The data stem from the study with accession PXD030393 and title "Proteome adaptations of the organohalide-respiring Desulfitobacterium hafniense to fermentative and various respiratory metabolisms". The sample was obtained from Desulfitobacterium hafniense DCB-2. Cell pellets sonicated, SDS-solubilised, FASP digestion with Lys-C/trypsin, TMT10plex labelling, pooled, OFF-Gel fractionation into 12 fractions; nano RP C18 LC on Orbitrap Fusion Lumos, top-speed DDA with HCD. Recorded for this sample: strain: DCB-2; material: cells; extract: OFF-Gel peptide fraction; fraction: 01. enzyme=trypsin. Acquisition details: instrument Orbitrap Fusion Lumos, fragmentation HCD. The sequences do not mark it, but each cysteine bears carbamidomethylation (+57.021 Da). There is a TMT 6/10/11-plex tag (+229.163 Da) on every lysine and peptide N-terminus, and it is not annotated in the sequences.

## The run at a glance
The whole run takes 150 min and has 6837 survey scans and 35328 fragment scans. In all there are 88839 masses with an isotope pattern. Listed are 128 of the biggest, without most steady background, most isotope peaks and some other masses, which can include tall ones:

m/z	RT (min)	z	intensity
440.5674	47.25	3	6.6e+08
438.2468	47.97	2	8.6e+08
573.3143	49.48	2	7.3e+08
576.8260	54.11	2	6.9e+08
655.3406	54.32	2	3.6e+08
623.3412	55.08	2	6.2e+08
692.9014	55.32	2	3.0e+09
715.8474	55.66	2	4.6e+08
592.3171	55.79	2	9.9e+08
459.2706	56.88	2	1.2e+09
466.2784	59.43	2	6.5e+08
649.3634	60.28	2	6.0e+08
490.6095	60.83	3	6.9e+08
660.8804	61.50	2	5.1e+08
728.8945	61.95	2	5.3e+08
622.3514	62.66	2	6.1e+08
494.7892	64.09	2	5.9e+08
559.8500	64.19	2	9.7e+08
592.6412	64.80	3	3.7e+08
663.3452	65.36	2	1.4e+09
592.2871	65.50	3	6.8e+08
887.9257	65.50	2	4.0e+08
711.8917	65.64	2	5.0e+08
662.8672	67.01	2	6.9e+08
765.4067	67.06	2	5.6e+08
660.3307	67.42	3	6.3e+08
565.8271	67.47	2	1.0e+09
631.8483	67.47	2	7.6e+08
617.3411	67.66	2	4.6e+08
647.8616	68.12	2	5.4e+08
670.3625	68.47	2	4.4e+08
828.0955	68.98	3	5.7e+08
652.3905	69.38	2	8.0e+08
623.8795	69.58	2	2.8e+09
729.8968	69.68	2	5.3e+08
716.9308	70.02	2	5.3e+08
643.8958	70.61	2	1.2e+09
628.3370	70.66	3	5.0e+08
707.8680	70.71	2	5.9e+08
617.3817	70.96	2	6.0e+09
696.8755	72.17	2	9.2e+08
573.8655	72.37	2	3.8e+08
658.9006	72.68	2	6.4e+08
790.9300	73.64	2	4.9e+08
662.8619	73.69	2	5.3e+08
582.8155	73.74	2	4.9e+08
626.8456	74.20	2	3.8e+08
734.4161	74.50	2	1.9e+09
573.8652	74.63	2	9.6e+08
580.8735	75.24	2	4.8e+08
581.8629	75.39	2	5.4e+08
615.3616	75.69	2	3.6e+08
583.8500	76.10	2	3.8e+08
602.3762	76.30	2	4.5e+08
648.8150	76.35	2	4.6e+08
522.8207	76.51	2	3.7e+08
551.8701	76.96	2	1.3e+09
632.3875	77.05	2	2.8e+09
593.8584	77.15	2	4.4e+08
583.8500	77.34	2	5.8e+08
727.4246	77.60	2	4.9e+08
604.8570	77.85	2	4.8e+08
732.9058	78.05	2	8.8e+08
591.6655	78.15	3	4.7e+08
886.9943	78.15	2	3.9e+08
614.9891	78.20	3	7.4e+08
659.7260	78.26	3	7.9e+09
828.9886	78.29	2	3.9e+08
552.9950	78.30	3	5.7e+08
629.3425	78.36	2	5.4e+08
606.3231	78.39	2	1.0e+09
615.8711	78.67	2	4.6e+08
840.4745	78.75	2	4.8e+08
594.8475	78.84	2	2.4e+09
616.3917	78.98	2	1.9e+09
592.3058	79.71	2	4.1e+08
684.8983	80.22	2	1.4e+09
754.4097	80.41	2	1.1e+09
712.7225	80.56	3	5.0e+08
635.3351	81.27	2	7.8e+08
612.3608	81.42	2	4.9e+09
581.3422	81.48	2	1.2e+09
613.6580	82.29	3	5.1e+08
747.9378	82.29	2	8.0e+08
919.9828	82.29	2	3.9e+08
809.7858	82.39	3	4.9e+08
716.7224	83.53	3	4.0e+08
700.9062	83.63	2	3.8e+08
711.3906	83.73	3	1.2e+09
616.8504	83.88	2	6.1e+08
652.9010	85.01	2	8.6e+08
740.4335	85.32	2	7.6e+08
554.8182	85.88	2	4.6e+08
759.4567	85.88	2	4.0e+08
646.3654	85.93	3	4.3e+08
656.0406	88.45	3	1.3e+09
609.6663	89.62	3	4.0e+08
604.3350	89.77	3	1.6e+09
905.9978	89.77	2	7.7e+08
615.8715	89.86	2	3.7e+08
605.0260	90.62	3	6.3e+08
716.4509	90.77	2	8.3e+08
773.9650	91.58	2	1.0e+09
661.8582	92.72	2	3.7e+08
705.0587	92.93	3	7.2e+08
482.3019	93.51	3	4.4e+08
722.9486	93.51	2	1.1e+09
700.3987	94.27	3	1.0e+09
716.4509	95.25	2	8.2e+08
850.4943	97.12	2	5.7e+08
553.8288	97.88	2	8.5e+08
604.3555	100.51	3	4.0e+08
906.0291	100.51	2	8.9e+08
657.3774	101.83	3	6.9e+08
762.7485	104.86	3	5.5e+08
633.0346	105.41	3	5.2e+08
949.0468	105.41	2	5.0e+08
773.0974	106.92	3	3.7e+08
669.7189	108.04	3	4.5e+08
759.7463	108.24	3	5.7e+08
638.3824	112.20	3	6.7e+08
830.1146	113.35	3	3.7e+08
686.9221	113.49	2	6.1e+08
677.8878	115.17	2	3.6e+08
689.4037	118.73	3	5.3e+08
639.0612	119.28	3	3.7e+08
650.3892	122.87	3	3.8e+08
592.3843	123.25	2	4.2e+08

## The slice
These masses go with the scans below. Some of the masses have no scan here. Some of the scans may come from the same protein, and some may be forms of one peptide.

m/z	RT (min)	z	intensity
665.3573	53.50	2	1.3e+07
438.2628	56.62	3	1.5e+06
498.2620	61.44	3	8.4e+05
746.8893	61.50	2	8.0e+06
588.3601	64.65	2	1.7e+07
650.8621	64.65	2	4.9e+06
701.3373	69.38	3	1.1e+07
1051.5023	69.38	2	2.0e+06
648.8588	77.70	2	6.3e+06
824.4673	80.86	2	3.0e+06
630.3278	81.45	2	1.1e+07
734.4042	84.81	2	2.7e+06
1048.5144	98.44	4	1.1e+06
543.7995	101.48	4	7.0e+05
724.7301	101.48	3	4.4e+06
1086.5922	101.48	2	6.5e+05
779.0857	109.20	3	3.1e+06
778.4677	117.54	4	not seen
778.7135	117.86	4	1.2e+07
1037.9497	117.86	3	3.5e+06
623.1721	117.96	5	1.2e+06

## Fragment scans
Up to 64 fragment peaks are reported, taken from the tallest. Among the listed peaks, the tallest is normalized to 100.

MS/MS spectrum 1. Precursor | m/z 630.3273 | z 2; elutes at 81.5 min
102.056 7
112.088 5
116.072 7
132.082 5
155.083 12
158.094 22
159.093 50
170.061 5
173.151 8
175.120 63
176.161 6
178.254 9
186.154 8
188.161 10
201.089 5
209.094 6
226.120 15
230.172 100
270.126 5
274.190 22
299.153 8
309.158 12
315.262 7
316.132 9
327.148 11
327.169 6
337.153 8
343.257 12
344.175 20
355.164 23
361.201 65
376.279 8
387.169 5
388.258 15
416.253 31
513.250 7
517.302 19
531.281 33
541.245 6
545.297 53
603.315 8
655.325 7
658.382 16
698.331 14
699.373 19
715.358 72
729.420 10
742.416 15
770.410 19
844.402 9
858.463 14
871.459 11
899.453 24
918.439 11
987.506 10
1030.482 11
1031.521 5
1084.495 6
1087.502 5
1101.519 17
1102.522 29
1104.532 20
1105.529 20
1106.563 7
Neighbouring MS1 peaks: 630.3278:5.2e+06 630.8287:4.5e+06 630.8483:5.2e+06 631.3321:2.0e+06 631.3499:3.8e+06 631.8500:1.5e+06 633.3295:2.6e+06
Interpreted peaks: [(175.120, "y_1 +R"), (361.201, "y_2 +W"), (715.358, "y_6"), (844.402, "y_7 +E"), (416.253, "b_1 +W"), (545.297, "b_2 +E"), (699.373, "b_4 +PG"), (770.410, "b_5 +A"), (899.453, "b_6 +E"), (158.094, "y_1-17"), (344.175, "y_2-17"), (698.331, "y_6-17"), (388.258, "a_1"), (517.302, "a_2"), (742.416, "a_5"), (871.459, "a_6"), (155.083, "int. PG"), (201.089, "int. AE"), (226.120, "int. PGA"), (316.132, "int. EW"), (355.164, "int. EPGA"), (387.169, "int. AEW"), (541.245, "int. PGAEW"), (102.056, "imm E"), (112.088, "imm R-17"), (159.093, "imm W"), (230.172, "intact tag")]
Suggested sequence: WEPGAEWR
Assignment confidence: 0.99
Protein: 4Fe-4S ferredoxin iron-sulfur binding domain protein (Dhaf_3360, B8G2M8)

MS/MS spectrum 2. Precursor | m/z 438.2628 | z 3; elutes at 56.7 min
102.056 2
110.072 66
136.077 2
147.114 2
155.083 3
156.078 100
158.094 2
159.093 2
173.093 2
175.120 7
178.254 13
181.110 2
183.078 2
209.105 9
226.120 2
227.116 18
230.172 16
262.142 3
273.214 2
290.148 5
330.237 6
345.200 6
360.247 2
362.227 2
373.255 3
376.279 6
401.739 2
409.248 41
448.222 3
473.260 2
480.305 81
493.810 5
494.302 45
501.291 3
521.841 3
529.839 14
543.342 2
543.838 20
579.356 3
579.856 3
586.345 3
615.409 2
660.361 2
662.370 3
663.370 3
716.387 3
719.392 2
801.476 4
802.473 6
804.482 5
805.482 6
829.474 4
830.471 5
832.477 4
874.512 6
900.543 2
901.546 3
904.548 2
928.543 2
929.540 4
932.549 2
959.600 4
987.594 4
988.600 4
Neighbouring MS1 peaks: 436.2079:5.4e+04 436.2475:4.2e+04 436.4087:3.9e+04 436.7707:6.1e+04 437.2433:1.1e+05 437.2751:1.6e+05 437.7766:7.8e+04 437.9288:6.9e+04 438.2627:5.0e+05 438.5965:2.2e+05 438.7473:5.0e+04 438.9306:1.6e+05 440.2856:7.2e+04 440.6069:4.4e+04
Interpreted peaks: [(156.078, "y_1 +H"), (227.116, "y_2 +A"), (345.200, "b_1 +D"), (409.248, "b_3^2 +KD"), (874.512, "b_4 +G"), (987.594, "b_5 +I"), (494.302, "b_5^2"), (543.838, "b_6^2 +V"), (579.356, "b_7^2 +A"), (209.105, "y_2-18"), (959.600, "a_5"), (110.072, "imm H"), (230.172, "intact tag"), (579.856, "b_7^2 iso1"), (988.600, "b_5 iso1")]
Suggested sequence: DKDGIVAH
Assignment confidence: 0.98
Protein: 4Fe-4S ferredoxin iron-sulfur binding domain protein (Dhaf_3360, B8G2M8)

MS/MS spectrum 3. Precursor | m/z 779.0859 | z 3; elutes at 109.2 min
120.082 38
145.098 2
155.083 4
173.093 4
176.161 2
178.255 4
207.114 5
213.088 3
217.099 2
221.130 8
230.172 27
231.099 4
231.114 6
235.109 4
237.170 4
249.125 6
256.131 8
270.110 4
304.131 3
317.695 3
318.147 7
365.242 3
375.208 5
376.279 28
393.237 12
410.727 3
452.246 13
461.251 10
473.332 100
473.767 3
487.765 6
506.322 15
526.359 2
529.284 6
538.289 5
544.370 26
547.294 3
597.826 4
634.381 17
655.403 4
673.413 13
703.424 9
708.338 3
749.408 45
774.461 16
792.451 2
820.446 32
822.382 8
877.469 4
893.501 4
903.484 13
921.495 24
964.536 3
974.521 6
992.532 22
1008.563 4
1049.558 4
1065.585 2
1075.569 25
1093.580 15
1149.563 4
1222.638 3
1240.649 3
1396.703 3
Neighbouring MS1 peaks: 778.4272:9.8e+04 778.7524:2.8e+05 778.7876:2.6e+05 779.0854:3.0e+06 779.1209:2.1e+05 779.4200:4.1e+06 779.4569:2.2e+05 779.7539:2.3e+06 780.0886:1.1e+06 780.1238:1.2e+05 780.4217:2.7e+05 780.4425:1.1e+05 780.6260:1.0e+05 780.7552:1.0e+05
Interpreted peaks: [(376.279, "y_1 +K"), (473.332, "y_2 +P"), (237.170, "y_2^2"), (544.370, "y_3 +A"), (673.413, "y_4 +E"), (774.461, "y_5 +T"), (1008.563, "y_7 +SF"), (393.237, "b_1 +Y"), (506.322, "b_2 +L"), (634.381, "b_3 +Q"), (749.408, "b_4 +D"), (820.446, "b_5 +A"), (921.495, "b_6 +T"), (992.532, "b_7 +A"), (1093.580, "b_8 +T"), (1240.649, "b_9 +F"), (526.359, "y_3-18"), (655.403, "y_4-18"), (903.484, "b_6-18"), (974.521, "b_7-18"), (1075.569, "b_8-18"), (1222.638, "b_9-18"), (1396.703, "b_11-18"), (365.242, "a_1"), (792.451, "a_5"), (893.501, "a_6"), (964.536, "a_7"), (1065.585, "a_8"), (145.098, "int. AT-28"), (155.083, "int. AT-18"), (173.093, "int. AT"), (207.114, "int. FS-28"), (213.088, "int. TE-18"), (217.099, "int. FS-18"), (221.130, "int. TF-28"), (231.099, "int. TE"), (231.114, "int. TF-18"), (235.109, "int. FS"), (249.125, "int. TF"), (120.082, "imm F"), (230.172, "intact tag")]
Suggested sequence: YLQDATATFSSFTEAPK
Assignment confidence: 0.99
Protein: Pyridoxamine 5'-phosphate oxidase-related FMN-binding (Dhaf_2119, B8FS17)

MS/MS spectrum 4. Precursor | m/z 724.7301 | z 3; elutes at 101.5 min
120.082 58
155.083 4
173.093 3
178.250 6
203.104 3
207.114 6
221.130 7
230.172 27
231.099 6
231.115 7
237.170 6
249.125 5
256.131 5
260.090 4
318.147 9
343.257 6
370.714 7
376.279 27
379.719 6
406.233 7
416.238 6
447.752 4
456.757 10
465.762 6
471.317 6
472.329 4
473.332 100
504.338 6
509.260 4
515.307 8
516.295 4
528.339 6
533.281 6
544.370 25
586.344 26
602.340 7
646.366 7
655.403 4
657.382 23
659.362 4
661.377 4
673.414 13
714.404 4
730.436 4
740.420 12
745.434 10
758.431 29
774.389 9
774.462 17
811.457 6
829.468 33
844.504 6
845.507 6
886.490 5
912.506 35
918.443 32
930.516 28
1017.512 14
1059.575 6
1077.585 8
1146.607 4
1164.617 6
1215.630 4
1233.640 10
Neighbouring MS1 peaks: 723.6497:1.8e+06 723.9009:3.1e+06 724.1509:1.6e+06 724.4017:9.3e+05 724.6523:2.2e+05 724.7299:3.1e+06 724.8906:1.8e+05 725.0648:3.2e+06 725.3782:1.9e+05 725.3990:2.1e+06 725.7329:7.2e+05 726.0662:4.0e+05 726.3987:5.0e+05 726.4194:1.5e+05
Against scan 3, this peptide measures about 163.07 Da lighter. Recurring here: that scan's y_1, y_2, y_2^2, y_3, y_4 and y_5. Shifted by that mass: scan 3's b_2 to 343.257 (b_1 here), b_3 to 471.317 (b_2 here), b_4 to 586.344 (b_3 here), b_5 to 657.382 (b_4 here), b_6 to 758.431 (b_5 here).
Interpreted peaks: [(376.279, "y_1 +K"), (473.332, "y_2 +P"), (237.170, "y_2^2"), (544.370, "y_3 +A"), (673.414, "y_4 +E"), (774.462, "y_5 +T"), (343.257, "b_1 +L"), (471.317, "b_2 +Q"), (586.344, "b_3 +D"), (657.382, "b_4 +A"), (758.431, "b_5 +T"), (829.468, "b_6 +A"), (930.516, "b_7 +T"), (1077.585, "b_8 +F"), (1164.617, "b_9 +S"), (655.403, "y_4-18"), (740.420, "b_5-18"), (811.457, "b_6-18"), (912.506, "b_7-18"), (1059.575, "b_8-18"), (1146.607, "b_9-18"), (1233.640, "b_10-18"), (730.436, "a_5"), (155.083, "int. AT-18"), (173.093, "int. AT"), (203.104, "int. TE-28"), (221.130, "int. TF-28"), (231.099, "int. TE"), (231.115, "int. TF-18"), (249.125, "int. TF"), (120.082, "imm F"), (230.172, "intact tag")]
Suggested sequence: LQDATATFSSFTEAPK
Assignment confidence: 0.99
Protein: Pyridoxamine 5'-phosphate oxidase-related FMN-binding (Dhaf_2119, B8FS17)

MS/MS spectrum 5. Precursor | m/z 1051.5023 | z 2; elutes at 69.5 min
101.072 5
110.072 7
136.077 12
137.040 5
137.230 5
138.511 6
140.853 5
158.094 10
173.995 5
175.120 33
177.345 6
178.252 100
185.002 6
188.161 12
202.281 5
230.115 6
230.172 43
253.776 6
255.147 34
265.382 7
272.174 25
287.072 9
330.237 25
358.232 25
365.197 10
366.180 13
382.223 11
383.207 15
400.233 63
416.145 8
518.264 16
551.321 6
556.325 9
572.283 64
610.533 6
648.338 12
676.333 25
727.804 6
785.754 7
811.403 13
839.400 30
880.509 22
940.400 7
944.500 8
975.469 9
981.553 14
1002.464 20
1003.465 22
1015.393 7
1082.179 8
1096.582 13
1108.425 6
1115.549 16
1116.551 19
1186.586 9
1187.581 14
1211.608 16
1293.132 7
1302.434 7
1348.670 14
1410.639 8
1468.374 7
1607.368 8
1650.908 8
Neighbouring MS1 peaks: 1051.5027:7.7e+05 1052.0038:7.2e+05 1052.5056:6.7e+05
Interpreted peaks: [(175.120, "y_1 +R"), (272.174, "y_2 +P"), (400.233, "y_3 +Q"), (572.283, "y_5 +GD"), (358.232, "b_1 +Q"), (518.264, "b_2 +C"), (676.333, "b_4 +GT"), (839.400, "b_5 +Y"), (1002.464, "b_6 +Y"), (1115.549, "b_7 +L"), (1186.586, "b_8 +A"), (158.094, "y_1-17"), (255.147, "y_2-17"), (382.223, "y_3-18"), (383.207, "y_3-17"), (330.237, "a_1"), (648.338, "a_4"), (811.403, "a_5"), (230.115, "int. TQ"), (416.145, "int. QDGD"), (101.072, "imm Q"), (136.077, "imm Y"), (230.172, "intact tag"), (1003.465, "b_6 iso1"), (1116.551, "b_7 iso1")]
Suggested sequence: QCGTYYLATQDGDQPR
Assignment confidence: 0.99
Protein: Pyridoxamine 5'-phosphate oxidase-related FMN-binding (Dhaf_2119, B8FS17)

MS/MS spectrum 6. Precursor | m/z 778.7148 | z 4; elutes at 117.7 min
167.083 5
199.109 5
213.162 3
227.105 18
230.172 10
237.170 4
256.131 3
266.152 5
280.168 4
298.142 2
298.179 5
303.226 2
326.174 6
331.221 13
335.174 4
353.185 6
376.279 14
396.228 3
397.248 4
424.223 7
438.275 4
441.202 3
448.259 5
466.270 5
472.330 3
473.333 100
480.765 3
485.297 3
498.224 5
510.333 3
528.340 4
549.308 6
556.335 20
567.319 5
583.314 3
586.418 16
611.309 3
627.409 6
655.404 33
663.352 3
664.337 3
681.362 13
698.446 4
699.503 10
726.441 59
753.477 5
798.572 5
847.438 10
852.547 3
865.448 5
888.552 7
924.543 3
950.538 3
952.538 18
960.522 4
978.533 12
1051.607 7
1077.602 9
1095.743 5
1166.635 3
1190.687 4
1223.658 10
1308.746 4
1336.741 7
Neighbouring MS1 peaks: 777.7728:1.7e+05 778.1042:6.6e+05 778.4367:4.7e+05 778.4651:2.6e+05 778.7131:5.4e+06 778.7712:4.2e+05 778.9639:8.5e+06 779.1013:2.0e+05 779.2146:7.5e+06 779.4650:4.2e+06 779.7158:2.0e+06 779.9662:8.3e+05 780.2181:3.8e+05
Interpreted peaks: [(376.279, "y_1 +K"), (473.333, "y_2 +P"), (237.170, "y_2^2"), (586.418, "y_3 +I"), (699.503, "y_4 +I"), (798.572, "y_5 +V"), (1095.743, "y_8 +PSL"), (888.552, "y_15^2"), (331.221, "b_1 +T"), (485.297, "b_3 +PG"), (556.335, "b_4 +A"), (655.404, "b_5 +V"), (726.441, "b_6 +A"), (952.538, "b_8 +PE"), (1051.607, "b_9 +V"), (1166.635, "b_10 +N(deam)"), (1223.658, "b_11 +G"), (1336.741, "b_12 +L"), (303.226, "a_1"), (528.340, "a_4"), (627.409, "a_5"), (698.446, "a_6"), (924.543, "a_8"), (1308.746, "a_12"), (199.109, "int. PE-28"), (213.162, "int. LV"), (227.105, "int. PE"), (256.131, "int. PAS"), (266.152, "int. PPA"), (280.168, "int. PSL-18"), (298.142, "int. APE"), (298.179, "int. PSL"), (326.174, "int. PEV"), (353.185, "int. PPAS"), (396.228, "int. PGAVA"), (397.248, "int. PSLV"), (441.202, "int. PEVN(deam)"), (466.270, "int. PPASI"), (498.224, "int. PEVN(deam)G"), (510.333, "int. PSLVI"), (567.319, "int. PPASIT"), (611.309, "int. PEVN(deam)GL"), (230.172, "intact tag")]
Suggested sequence: TPGAVAPEVN(deam)GLPPASITNPSLVIIPK
Assignment confidence: 0.99
Protein: 4Fe-4S ferredoxin iron-sulfur binding domain protein (Dhaf_3360, B8G2M8)

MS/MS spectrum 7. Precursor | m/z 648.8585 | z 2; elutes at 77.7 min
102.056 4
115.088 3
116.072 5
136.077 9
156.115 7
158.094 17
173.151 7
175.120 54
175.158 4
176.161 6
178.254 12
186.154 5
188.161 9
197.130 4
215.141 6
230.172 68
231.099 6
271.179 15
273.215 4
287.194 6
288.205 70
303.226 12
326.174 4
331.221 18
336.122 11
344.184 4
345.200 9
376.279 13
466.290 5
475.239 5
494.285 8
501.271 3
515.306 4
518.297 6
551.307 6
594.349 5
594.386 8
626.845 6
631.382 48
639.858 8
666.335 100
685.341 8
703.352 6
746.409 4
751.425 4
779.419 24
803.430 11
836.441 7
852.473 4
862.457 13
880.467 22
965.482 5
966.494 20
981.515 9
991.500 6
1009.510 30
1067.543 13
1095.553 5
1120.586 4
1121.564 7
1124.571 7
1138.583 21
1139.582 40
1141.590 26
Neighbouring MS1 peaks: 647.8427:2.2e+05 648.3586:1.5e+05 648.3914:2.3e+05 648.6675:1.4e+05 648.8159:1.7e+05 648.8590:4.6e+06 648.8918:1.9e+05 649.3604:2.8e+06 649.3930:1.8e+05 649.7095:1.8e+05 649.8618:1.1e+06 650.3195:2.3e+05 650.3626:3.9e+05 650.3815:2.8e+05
Interpreted peaks: [(175.120, "y_1 +R"), (288.205, "y_2 +L"), (518.297, "y_4 +TE"), (631.382, "y_5 +I"), (746.409, "y_6 +D"), (803.430, "y_7 +G"), (966.494, "y_8 +Y"), (331.221, "b_1 +T"), (494.285, "b_2 +Y"), (551.307, "b_3 +G"), (666.335, "b_4 +D"), (779.419, "b_5 +I"), (880.467, "b_6 +T"), (1009.510, "b_7 +E"), (158.094, "y_1-17"), (271.179, "y_2-17"), (501.271, "y_4-17"), (475.239, "y_8-17^2"), (862.457, "b_6-18"), (991.500, "b_7-18"), (303.226, "a_1"), (466.290, "a_2"), (751.425, "a_5"), (852.473, "a_6"), (981.515, "a_7"), (639.858, "precursor-18^2"), (197.130, "int. IT-18"), (215.141, "int. IT"), (231.099, "int. TE"), (326.174, "int. ITE-18"), (336.122, "int. YGD"), (344.184, "int. ITE"), (102.056, "imm E"), (136.077, "imm Y"), (230.172, "intact tag")]
Suggested sequence: TYGDITELR
Assignment confidence: 0.99
Protein: 4Fe-4S ferredoxin iron-sulfur binding domain protein (Dhaf_3360, B8G2M8)

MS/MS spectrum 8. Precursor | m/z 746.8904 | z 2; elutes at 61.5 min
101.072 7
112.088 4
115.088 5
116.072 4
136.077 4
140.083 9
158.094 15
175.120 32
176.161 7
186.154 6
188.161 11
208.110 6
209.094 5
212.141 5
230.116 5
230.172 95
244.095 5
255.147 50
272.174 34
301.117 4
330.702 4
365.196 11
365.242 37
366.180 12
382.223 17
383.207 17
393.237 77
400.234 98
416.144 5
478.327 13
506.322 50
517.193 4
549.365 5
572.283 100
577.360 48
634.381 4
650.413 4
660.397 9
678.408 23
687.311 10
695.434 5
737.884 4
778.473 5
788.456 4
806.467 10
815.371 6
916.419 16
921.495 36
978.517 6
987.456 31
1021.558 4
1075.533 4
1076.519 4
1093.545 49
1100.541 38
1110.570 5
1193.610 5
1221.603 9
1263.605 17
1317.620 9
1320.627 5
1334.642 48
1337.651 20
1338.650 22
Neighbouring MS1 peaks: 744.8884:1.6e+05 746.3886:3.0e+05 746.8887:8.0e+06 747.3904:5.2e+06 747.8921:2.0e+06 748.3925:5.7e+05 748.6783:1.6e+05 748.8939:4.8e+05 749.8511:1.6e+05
Against scan 5, the neutral mass is about 609.22 Da lighter. Recurring here: that scan's y_1, y_2, y_3 and y_5. Moved by the same mass: scan 5's b_6 to 393.237 (b_1 here), b_7 to 506.322 (b_2 here), b_8 to 577.360 (b_3 here).
Interpreted peaks: [(175.120, "y_1 +R"), (272.174, "y_2 +P"), (400.234, "y_3 +Q"), (572.283, "y_5 +GD"), (687.311, "y_6 +D"), (815.371, "y_7 +Q"), (916.419, "y_8 +T"), (987.456, "y_9 +A"), (1100.541, "y_10 +L"), (393.237, "b_1 +Y"), (506.322, "b_2 +L"), (577.360, "b_3 +A"), (678.408, "b_4 +T"), (806.467, "b_5 +Q"), (921.495, "b_6 +D"), (978.517, "b_7 +G"), (1093.545, "b_8 +D"), (1221.603, "b_9 +Q"), (158.094, "y_1-17"), (255.147, "y_2-17"), (382.223, "y_3-18"), (383.207, "y_3-17"), (660.397, "b_4-18"), (788.456, "b_5-18"), (1075.533, "b_8-18"), (1076.519, "b_8-17"), (365.242, "a_1"), (478.327, "a_2"), (549.365, "a_3"), (650.413, "a_4"), (778.473, "a_5"), (1193.610, "a_9"), (737.884, "precursor-18^2"), (230.116, "int. TQ"), (244.095, "int. QD"), (301.117, "int. QDG"), (416.144, "int. QDGD"), (101.072, "imm Q"), (112.088, "imm R-17"), (136.077, "imm Y"), (230.172, "intact tag")]
Suggested sequence: YLATQDGDQPR
Assignment confidence: 0.99
Protein: Pyridoxamine 5'-phosphate oxidase-related FMN-binding (Dhaf_2119, B8FS17)

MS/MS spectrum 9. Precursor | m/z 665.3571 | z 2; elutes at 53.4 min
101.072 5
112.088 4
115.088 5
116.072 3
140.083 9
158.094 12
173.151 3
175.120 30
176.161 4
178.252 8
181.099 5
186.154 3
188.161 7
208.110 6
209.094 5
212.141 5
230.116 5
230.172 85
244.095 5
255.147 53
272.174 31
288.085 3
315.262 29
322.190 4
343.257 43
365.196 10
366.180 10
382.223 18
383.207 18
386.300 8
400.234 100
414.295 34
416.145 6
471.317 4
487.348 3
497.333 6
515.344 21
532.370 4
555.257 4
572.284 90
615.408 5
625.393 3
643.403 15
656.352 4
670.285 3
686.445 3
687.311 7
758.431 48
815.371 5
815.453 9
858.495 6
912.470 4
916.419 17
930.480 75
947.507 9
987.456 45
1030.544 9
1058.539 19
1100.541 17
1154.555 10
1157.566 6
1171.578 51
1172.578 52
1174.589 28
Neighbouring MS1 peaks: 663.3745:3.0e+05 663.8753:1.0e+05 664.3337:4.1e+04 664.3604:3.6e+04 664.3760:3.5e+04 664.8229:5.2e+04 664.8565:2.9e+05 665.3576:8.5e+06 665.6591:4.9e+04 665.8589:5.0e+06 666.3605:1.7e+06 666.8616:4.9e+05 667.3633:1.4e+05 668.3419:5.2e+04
Against scan 8, this peptide measures about 163.07 Da lighter. The peaks in common include scan 8's y_1, y_2, y_3, y_5, y_6, y_7, y_8 and y_9. Moved by the same mass: scan 8's b_2 to 343.257 (b_1 here), b_3 to 414.295 (b_2 here), b_4 to 515.344 (b_3 here), b_5 to 643.403 (b_4 here), b_6 to 758.431 (b_5 here).
Interpreted peaks: [(175.120, "y_1 +R"), (272.174, "y_2 +P"), (400.234, "y_3 +Q"), (572.284, "y_5 +GD"), (687.311, "y_6 +D"), (815.371, "y_7 +Q"), (916.419, "y_8 +T"), (987.456, "y_9 +A"), (343.257, "b_1 +L"), (414.295, "b_2 +A"), (515.344, "b_3 +T"), (643.403, "b_4 +Q"), (758.431, "b_5 +D"), (815.453, "b_6 +G"), (930.480, "b_7 +D"), (1058.539, "b_8 +Q"), (158.094, "y_1-17"), (255.147, "y_2-17"), (382.223, "y_3-18"), (383.207, "y_3-17"), (555.257, "y_5-17"), (670.285, "y_6-17"), (497.333, "b_3-18"), (625.393, "b_4-18"), (912.470, "b_7-18"), (315.262, "a_1"), (386.300, "a_2"), (487.348, "a_3"), (615.408, "a_4"), (1030.544, "a_8"), (656.352, "precursor-18^2"), (230.116, "int. TQ"), (244.095, "int. QD"), (288.085, "int. DGD"), (416.145, "int. QDGD"), (101.072, "imm Q"), (112.088, "imm R-17"), (230.172, "intact tag")]
Suggested sequence: LATQDGDQPR
Assignment confidence: 0.99
Protein: Pyridoxamine 5'-phosphate oxidase-related FMN-binding (Dhaf_2119, B8FS17)

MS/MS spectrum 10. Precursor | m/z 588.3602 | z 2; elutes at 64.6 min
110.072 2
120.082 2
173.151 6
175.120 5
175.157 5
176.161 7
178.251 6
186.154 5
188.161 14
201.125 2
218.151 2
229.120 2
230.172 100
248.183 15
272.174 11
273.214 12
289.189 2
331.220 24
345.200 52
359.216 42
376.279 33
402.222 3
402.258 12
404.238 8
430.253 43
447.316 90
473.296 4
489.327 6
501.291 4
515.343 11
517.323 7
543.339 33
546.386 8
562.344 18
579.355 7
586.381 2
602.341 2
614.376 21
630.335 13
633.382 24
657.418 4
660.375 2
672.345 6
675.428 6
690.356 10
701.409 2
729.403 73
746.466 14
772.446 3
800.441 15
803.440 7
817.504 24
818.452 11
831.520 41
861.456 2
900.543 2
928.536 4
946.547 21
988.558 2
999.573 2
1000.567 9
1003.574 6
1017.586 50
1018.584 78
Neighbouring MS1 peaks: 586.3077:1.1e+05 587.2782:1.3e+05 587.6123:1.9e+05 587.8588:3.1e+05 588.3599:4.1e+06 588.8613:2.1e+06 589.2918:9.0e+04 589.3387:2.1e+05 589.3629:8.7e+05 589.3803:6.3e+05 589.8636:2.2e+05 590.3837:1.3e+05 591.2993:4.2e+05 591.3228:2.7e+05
Interpreted peaks: [(376.279, "y_1 +K"), (447.316, "y_2 +A"), (546.386, "y_3 +V"), (675.428, "y_4 +E"), (746.466, "y_5 +A"), (817.504, "y_6 +A"), (359.216, "b_1 +E"), (430.253, "b_2 +A"), (501.291, "b_3 +A"), (630.335, "b_4 +E"), (729.403, "b_5 +V"), (800.441, "b_6 +A"), (657.418, "y_4-18"), (331.220, "a_1"), (402.258, "a_2"), (473.296, "a_3"), (602.341, "a_4"), (701.409, "a_5"), (772.446, "a_6"), (579.355, "precursor-18^2"), (230.172, "intact tag")]
Suggested sequence: EAAEVAK
Assignment confidence: 0.35
Other possibilities: EAAVEAK (0.10)
These differ by one swap of neighbours.

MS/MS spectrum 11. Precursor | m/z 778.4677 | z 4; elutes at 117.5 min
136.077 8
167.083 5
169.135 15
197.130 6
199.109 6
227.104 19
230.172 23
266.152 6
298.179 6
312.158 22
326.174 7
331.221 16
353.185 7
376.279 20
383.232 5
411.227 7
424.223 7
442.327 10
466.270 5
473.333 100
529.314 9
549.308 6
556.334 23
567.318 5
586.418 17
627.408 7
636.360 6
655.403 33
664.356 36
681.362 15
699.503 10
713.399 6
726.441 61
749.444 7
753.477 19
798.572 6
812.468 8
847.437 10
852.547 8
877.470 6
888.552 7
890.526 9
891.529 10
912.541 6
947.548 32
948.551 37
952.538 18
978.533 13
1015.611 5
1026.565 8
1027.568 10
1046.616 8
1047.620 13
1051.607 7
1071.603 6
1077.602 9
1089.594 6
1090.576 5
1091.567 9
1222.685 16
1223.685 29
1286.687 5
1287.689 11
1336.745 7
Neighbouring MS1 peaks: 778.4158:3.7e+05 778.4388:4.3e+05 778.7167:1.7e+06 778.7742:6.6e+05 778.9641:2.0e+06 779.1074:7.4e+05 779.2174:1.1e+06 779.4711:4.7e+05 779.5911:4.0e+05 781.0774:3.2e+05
Relative to scan 6, this peptide measures about 0.99 Da lighter. Shared peaks include that scan's b_8, b_9, y_1, y_2, y_3, y_4, y_5 and y_15^2. Moved by the same mass: scan 6's b_11 to 1222.685.
Interpreted peaks: [(376.279, "y_1 +K"), (473.333, "y_2 +P"), (586.418, "y_3 +I"), (699.503, "y_4 +I"), (798.572, "y_5 +V"), (888.552, "y_15^2"), (331.221, "b_1 +T"), (556.334, "b_4 +PGA"), (655.403, "b_5 +V"), (726.441, "b_6 +A"), (952.538, "b_8 +PE"), (1051.607, "b_9 +V"), (1222.685, "b_11 +NG"), (627.408, "a_5"), (266.152, "int. PPA"), (298.179, "int. PSL"), (326.174, "int. PEV"), (353.185, "int. PPAS"), (466.270, "int. PPASI"), (567.318, "int. PPASIT"), (230.172, "intact tag")]
Suggested sequence: TPGAVAPEVNGLPPASITNPSLVIIPK
Assignment confidence: 0.99
Protein: 4Fe-4S ferredoxin iron-sulfur binding domain protein (Dhaf_3360, B8G2M8)
Looks chimeric with: TFGEIIGVPVDVVM(ox)TPSGLR/3 at m/z 778.10, with y_5 529.314, b_4 664.356, b_6 890.526, b_7 947.548, b_8 1046.616, y_12 1286.687

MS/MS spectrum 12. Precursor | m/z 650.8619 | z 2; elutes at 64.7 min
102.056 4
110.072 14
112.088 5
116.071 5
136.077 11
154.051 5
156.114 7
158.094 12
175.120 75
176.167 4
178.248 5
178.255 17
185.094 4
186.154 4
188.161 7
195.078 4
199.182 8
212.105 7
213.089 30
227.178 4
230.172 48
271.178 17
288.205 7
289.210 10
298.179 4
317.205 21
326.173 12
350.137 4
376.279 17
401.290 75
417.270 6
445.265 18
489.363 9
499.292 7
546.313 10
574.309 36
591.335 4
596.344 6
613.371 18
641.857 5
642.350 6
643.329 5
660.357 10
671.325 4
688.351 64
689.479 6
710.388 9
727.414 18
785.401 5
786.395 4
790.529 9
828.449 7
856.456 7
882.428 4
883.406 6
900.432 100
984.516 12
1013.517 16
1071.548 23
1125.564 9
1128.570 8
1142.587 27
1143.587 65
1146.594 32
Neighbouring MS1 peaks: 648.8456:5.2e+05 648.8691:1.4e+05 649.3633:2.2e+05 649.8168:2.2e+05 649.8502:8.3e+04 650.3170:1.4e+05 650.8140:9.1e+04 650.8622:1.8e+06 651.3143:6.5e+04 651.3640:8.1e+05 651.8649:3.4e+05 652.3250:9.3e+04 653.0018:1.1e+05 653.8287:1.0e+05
Interpreted peaks: [(175.120, "y_1 +R"), (288.205, "y_2 +L"), (401.290, "y_3 +I"), (613.371, "y_5 +PD"), (727.414, "y_6 +N"), (856.456, "y_7 +E"), (984.516, "y_8 +Q"), (317.205, "b_1 +S"), (445.265, "b_2 +Q"), (574.309, "b_3 +E"), (688.351, "b_4 +N"), (785.401, "b_5 +P"), (900.432, "b_6 +D"), (1013.517, "b_7 +I"), (158.094, "y_1-17"), (271.178, "y_2-17"), (499.292, "y_4-17"), (596.344, "y_5-17"), (710.388, "y_6-17"), (671.325, "b_4-17"), (882.428, "b_6-18"), (883.406, "b_6-17"), (289.210, "a_1"), (417.270, "a_2"), (546.313, "a_3"), (660.357, "a_4"), (641.857, "precursor-18^2"), (642.350, "precursor-17^2"), (185.094, "int. PD-28"), (199.182, "int. IL-28"), (212.105, "int. NP"), (213.089, "int. PD"), (227.178, "int. IL"), (326.173, "int. PDI"), (102.056, "imm E"), (112.088, "imm R-17"), (230.172, "intact tag")]
Suggested sequence: SQENPDILR
Assignment confidence: 0.99
Protein: Hydrogenase, Fe-only (Dhaf_2037, B8FRF9)

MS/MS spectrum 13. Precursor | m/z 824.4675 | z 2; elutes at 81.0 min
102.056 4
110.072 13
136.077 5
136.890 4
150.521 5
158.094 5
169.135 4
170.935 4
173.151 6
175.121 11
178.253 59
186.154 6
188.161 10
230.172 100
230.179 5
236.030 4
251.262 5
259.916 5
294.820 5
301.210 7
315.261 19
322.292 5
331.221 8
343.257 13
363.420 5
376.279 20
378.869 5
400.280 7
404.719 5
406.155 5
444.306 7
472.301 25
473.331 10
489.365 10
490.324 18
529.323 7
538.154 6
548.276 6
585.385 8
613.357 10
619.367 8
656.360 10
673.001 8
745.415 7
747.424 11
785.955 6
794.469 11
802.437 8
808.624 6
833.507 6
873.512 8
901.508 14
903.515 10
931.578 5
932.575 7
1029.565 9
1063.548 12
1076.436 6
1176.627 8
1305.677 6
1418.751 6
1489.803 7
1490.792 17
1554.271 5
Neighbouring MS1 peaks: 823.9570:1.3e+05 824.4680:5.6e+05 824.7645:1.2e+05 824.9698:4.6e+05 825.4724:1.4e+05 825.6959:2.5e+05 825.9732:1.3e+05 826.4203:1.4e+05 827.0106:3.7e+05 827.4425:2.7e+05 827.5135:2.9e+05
Interpreted peaks: [(376.279, "y_1 +K"), (490.324, "y_3 +GG"), (619.367, "y_4 +E"), (747.424, "y_5 +Q"), (903.515, "y_7 +GV"), (1063.548, "y_8 +C"), (1176.627, "y_9 +I"), (1305.677, "y_10 +E"), (343.257, "b_1 +I"), (472.301, "b_2 +E"), (585.385, "b_3 +I"), (745.415, "b_4 +C"), (802.437, "b_5 +G"), (901.508, "b_6 +V"), (1029.565, "b_7 +Q"), (315.261, "a_1"), (444.306, "a_2"), (873.512, "a_6"), (102.056, "imm E"), (230.172, "intact tag")]
Suggested sequence: IEICGVQEGGK
Assignment confidence: 0.99
Protein: Pyridoxamine 5'-phosphate oxidase-related FMN-binding (Dhaf_2119, B8FS17)

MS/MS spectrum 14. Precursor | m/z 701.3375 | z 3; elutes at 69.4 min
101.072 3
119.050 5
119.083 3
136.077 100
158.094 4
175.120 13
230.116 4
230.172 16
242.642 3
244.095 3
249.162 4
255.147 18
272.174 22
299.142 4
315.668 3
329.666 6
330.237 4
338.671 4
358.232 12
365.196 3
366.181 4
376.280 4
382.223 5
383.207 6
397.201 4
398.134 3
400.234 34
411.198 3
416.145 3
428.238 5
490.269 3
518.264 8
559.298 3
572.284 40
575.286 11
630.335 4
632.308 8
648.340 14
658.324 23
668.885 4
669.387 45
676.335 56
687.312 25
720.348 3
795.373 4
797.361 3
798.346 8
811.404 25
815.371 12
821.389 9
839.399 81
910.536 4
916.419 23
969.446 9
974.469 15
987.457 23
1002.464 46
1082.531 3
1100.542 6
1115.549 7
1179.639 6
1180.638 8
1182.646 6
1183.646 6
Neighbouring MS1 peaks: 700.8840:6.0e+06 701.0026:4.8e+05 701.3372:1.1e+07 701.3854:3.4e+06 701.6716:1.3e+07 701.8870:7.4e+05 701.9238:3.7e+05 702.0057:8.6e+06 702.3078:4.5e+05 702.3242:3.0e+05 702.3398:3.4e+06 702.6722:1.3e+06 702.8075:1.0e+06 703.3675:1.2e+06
The same neutral mass as scan 5, in a different charge state and at about the same time. Shared peaks include scan 5's b_4, b_5, b_6, b_7, y_1, y_2, y_3 and y_5.
Interpreted peaks: [(175.120, "y_1 +R"), (272.174, "y_2 +P"), (400.234, "y_3 +Q"), (572.284, "y_5 +GD"), (687.312, "y_6 +D"), (815.371, "y_7 +Q"), (916.419, "y_8 +T"), (987.457, "y_9 +A"), (1100.542, "y_10 +L"), (632.308, "y_11^2 +Y"), (358.232, "b_1 +Q"), (518.264, "b_2 +C"), (575.286, "b_3 +G"), (676.335, "b_4 +T"), (839.399, "b_5 +Y"), (1002.464, "b_6 +Y"), (1115.549, "b_7 +L"), (158.094, "y_1-17"), (255.147, "y_2-17"), (382.223, "y_3-18"), (383.207, "y_3-17"), (797.361, "y_7-18"), (798.346, "y_7-17"), (969.446, "y_9-18"), (1082.531, "y_10-18"), (658.324, "b_4-18"), (821.389, "b_5-18"), (330.237, "a_1"), (490.269, "a_2"), (648.340, "a_4"), (811.404, "a_5"), (974.469, "a_6"), (230.116, "int. TQ"), (244.095, "int. QD"), (416.145, "int. QDGD"), (101.072, "imm Q"), (136.077, "imm Y"), (230.172, "intact tag")]
Suggested sequence: QCGTYYLATQDGDQPR
Assignment confidence: 0.99
Protein: Pyridoxamine 5'-phosphate oxidase-related FMN-binding (Dhaf_2119, B8FS17)

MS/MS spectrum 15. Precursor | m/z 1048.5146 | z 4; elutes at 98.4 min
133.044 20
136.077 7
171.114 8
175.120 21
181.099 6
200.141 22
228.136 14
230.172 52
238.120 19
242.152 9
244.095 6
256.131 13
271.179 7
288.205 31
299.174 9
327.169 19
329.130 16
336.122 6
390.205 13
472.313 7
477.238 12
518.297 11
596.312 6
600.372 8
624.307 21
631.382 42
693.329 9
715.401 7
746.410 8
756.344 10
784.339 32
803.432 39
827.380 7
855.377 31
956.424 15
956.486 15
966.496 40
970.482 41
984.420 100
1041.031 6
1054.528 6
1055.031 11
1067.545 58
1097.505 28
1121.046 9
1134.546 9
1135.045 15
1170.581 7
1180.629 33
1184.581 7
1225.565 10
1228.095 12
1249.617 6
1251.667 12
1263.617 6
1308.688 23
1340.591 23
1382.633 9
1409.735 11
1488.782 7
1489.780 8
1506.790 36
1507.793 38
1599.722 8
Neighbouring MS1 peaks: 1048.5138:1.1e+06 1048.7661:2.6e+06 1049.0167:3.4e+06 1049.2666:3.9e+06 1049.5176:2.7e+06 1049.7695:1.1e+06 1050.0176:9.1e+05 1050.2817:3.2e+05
Relative to scan 7, the neutral mass is about 2894.33 Da heavier. Recurring here: that scan's y_1, y_2, y_4, y_5, y_6, y_7 and y_8.
Interpreted peaks: [(175.120, "y_1 +R"), (288.205, "y_2 +L"), (518.297, "y_4 +TE"), (631.382, "y_5 +I"), (746.410, "y_6 +D"), (803.432, "y_7 +G"), (966.496, "y_8 +Y"), (1067.545, "y_9 +T"), (1180.629, "y_10 +L"), (1251.667, "y_11 +A"), (1308.688, "y_12 +G"), (1409.735, "y_13 +T"), (1506.790, "y_14 +P"), (390.205, "b_1 +C"), (477.238, "b_2 +S"), (624.307, "b_3 +F"), (784.339, "b_4 +C"), (855.377, "b_5 +A"), (984.420, "b_6 +E"), (1097.505, "b_7 +I"), (1225.565, "b_8 +Q"), (1340.591, "b_9 +D"), (970.482, "b_13^2"), (1054.528, "b_15^2 +PA"), (1134.546, "b_16^2 +C"), (271.179, "y_2-17"), (1488.782, "y_14-18"), (596.312, "a_3"), (756.344, "a_4"), (827.380, "a_5"), (956.424, "a_6"), (238.120, "int. PTG-18"), (242.152, "int. IQ"), (244.095, "int. QD"), (256.131, "int. PTG"), (327.169, "int. PTGA"), (329.130, "int. PAC"), (336.122, "int. YGD"), (472.313, "int. GGK"), (600.372, "int. QGGK"), (133.044, "imm C(cam)"), (136.077, "imm Y"), (230.172, "intact tag"), (1055.031, "b_15^2 iso1"), (1135.045, "b_16^2 iso1"), (1489.780, "y_14-18 iso1"), (1507.793, "y_14 iso1")]
Suggested sequence: CSFCAEIQDQGGKPACVSACPTGALTYGDITELR
Assignment confidence: 0.99
Protein: 4Fe-4S ferredoxin iron-sulfur binding domain protein (Dhaf_3360, B8G2M8)

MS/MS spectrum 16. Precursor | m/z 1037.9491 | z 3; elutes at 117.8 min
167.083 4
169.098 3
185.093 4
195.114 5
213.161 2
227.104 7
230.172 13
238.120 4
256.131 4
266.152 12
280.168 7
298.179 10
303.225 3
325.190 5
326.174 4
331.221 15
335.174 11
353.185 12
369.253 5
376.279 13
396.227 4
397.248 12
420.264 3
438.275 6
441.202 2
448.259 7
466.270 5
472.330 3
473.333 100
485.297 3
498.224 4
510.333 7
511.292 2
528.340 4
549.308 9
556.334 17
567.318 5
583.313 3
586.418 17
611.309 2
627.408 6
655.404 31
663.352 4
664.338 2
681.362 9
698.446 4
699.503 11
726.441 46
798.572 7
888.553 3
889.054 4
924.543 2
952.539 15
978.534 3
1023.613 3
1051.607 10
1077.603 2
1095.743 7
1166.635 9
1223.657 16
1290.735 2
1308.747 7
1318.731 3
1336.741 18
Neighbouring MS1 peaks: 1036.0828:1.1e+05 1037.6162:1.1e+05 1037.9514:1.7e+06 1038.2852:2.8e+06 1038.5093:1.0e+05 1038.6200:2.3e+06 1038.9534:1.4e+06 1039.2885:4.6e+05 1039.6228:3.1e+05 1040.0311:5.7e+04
Same neutral mass as scan 6, at another charge and at about the same time. Recurring here: that scan's b_12, y_1, y_2, y_3, y_4, y_5, y_8 and y_15^2.
Interpreted peaks: [(376.279, "y_1 +K"), (473.333, "y_2 +P"), (586.418, "y_3 +I"), (699.503, "y_4 +I"), (798.572, "y_5 +V"), (1095.743, "y_8 +PSL"), (888.553, "y_15^2"), (331.221, "b_1 +T"), (485.297, "b_3 +PG"), (556.334, "b_4 +A"), (655.404, "b_5 +V"), (726.441, "b_6 +A"), (952.539, "b_8 +PE"), (1051.607, "b_9 +V"), (1166.635, "b_10 +N(deam)"), (1223.657, "b_11 +G"), (1336.741, "b_12 +L"), (1318.731, "b_12-18"), (303.225, "a_1"), (528.340, "a_4"), (627.408, "a_5"), (698.446, "a_6"), (924.543, "a_8"), (1023.613, "a_9"), (1308.747, "a_12"), (167.083, "int. PS-18"), (169.098, "int. AP"), (185.093, "int. PS"), (195.114, "int. PP"), (213.161, "int. LV"), (227.104, "int. PE"), (238.120, "int. PAS-18"), (256.131, "int. PAS"), (266.152, "int. PPA"), (280.168, "int. PSL-18"), (298.179, "int. PSL"), (325.190, "int. PGAV"), (326.174, "int. PEV"), (353.185, "int. PPAS"), (396.227, "int. PGAVA"), (397.248, "int. PSLV"), (441.202, "int. PEVN(deam)"), (466.270, "int. PPASI"), (498.224, "int. PEVN(deam)G"), (510.333, "int. PSLVI"), (567.318, "int. PPASIT"), (611.309, "int. PEVN(deam)GL"), (230.172, "intact tag"), (889.054, "y_15^2 iso1")]
Suggested sequence: TPGAVAPEVN(deam)GLPPASITNPSLVIIPK
Assignment confidence: 0.99
Protein: 4Fe-4S ferredoxin iron-sulfur binding domain protein (Dhaf_3360, B8G2M8)

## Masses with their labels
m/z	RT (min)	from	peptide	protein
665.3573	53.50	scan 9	LATQDGDQPR	Pyridoxamine 5'-phosphate oxidase-related FMN-binding (B8FS17)
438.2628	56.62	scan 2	DKDGIVAH	4Fe-4S ferredoxin iron-sulfur binding domain protein (B8G2M8)
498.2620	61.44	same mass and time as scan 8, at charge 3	YLATQDGDQPR	Pyridoxamine 5'-phosphate oxidase-related FMN-binding (B8FS17)
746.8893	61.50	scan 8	YLATQDGDQPR	Pyridoxamine 5'-phosphate oxidase-related FMN-binding (B8FS17)
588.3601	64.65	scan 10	EAAEVAK (only a guess)	-
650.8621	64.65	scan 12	SQENPDILR	Hydrogenase, Fe-only (B8FRF9)
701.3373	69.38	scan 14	QCGTYYLATQDGDQPR	Pyridoxamine 5'-phosphate oxidase-related FMN-binding (B8FS17)
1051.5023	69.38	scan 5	QCGTYYLATQDGDQPR	Pyridoxamine 5'-phosphate oxidase-related FMN-binding (B8FS17)
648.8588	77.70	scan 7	TYGDITELR	4Fe-4S ferredoxin iron-sulfur binding domain protein (B8G2M8)
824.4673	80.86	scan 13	IEICGVQEGGK	Pyridoxamine 5'-phosphate oxidase-related FMN-binding (B8FS17)
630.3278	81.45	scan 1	WEPGAEWR	4Fe-4S ferredoxin iron-sulfur binding domain protein (B8G2M8)
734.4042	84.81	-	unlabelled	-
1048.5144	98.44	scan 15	CSFCAEIQDQGGKPACVSACPTGALTYGDITELR	4Fe-4S ferredoxin iron-sulfur binding domain protein (B8G2M8)
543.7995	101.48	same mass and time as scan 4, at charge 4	LQDATATFSSFTEAPK	Pyridoxamine 5'-phosphate oxidase-related FMN-binding (B8FS17)
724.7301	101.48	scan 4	LQDATATFSSFTEAPK	Pyridoxamine 5'-phosphate oxidase-related FMN-binding (B8FS17)
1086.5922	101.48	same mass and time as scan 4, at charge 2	LQDATATFSSFTEAPK	Pyridoxamine 5'-phosphate oxidase-related FMN-binding (B8FS17)
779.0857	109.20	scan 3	YLQDATATFSSFTEAPK	Pyridoxamine 5'-phosphate oxidase-related FMN-binding (B8FS17)
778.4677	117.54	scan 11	TPGAVAPEVNGLPPASITNPSLVIIPK	4Fe-4S ferredoxin iron-sulfur binding domain protein (B8G2M8)
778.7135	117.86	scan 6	TPGAVAPEVN(deam)GLPPASITNPSLVIIPK	4Fe-4S ferredoxin iron-sulfur binding domain protein (B8G2M8)
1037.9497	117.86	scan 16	TPGAVAPEVN(deam)GLPPASITNPSLVIIPK	4Fe-4S ferredoxin iron-sulfur binding domain protein (B8G2M8)
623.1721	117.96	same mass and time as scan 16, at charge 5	TPGAVAPEVN(deam)GLPPASITNPSLVIIPK	4Fe-4S ferredoxin iron-sulfur binding domain protein (B8G2M8)

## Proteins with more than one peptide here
- Scans 1, 2, 6, 7, 11, 15 and 16: 5 peptides of 4Fe-4S ferredoxin iron-sulfur binding domain protein (Dhaf_3360, B8G2M8). These scans cover residues 76-83, 122-129, 162-195 and 197-223 of its 224 residues.
- Scans 3, 4, 5, 8, 9, 13 and 14: 6 peptides of Pyridoxamine 5'-phosphate oxidase-related FMN-binding (Dhaf_2119, B8FS17). These scans cover residues 10-25, 59-69 and 111-127 of its 131 residues.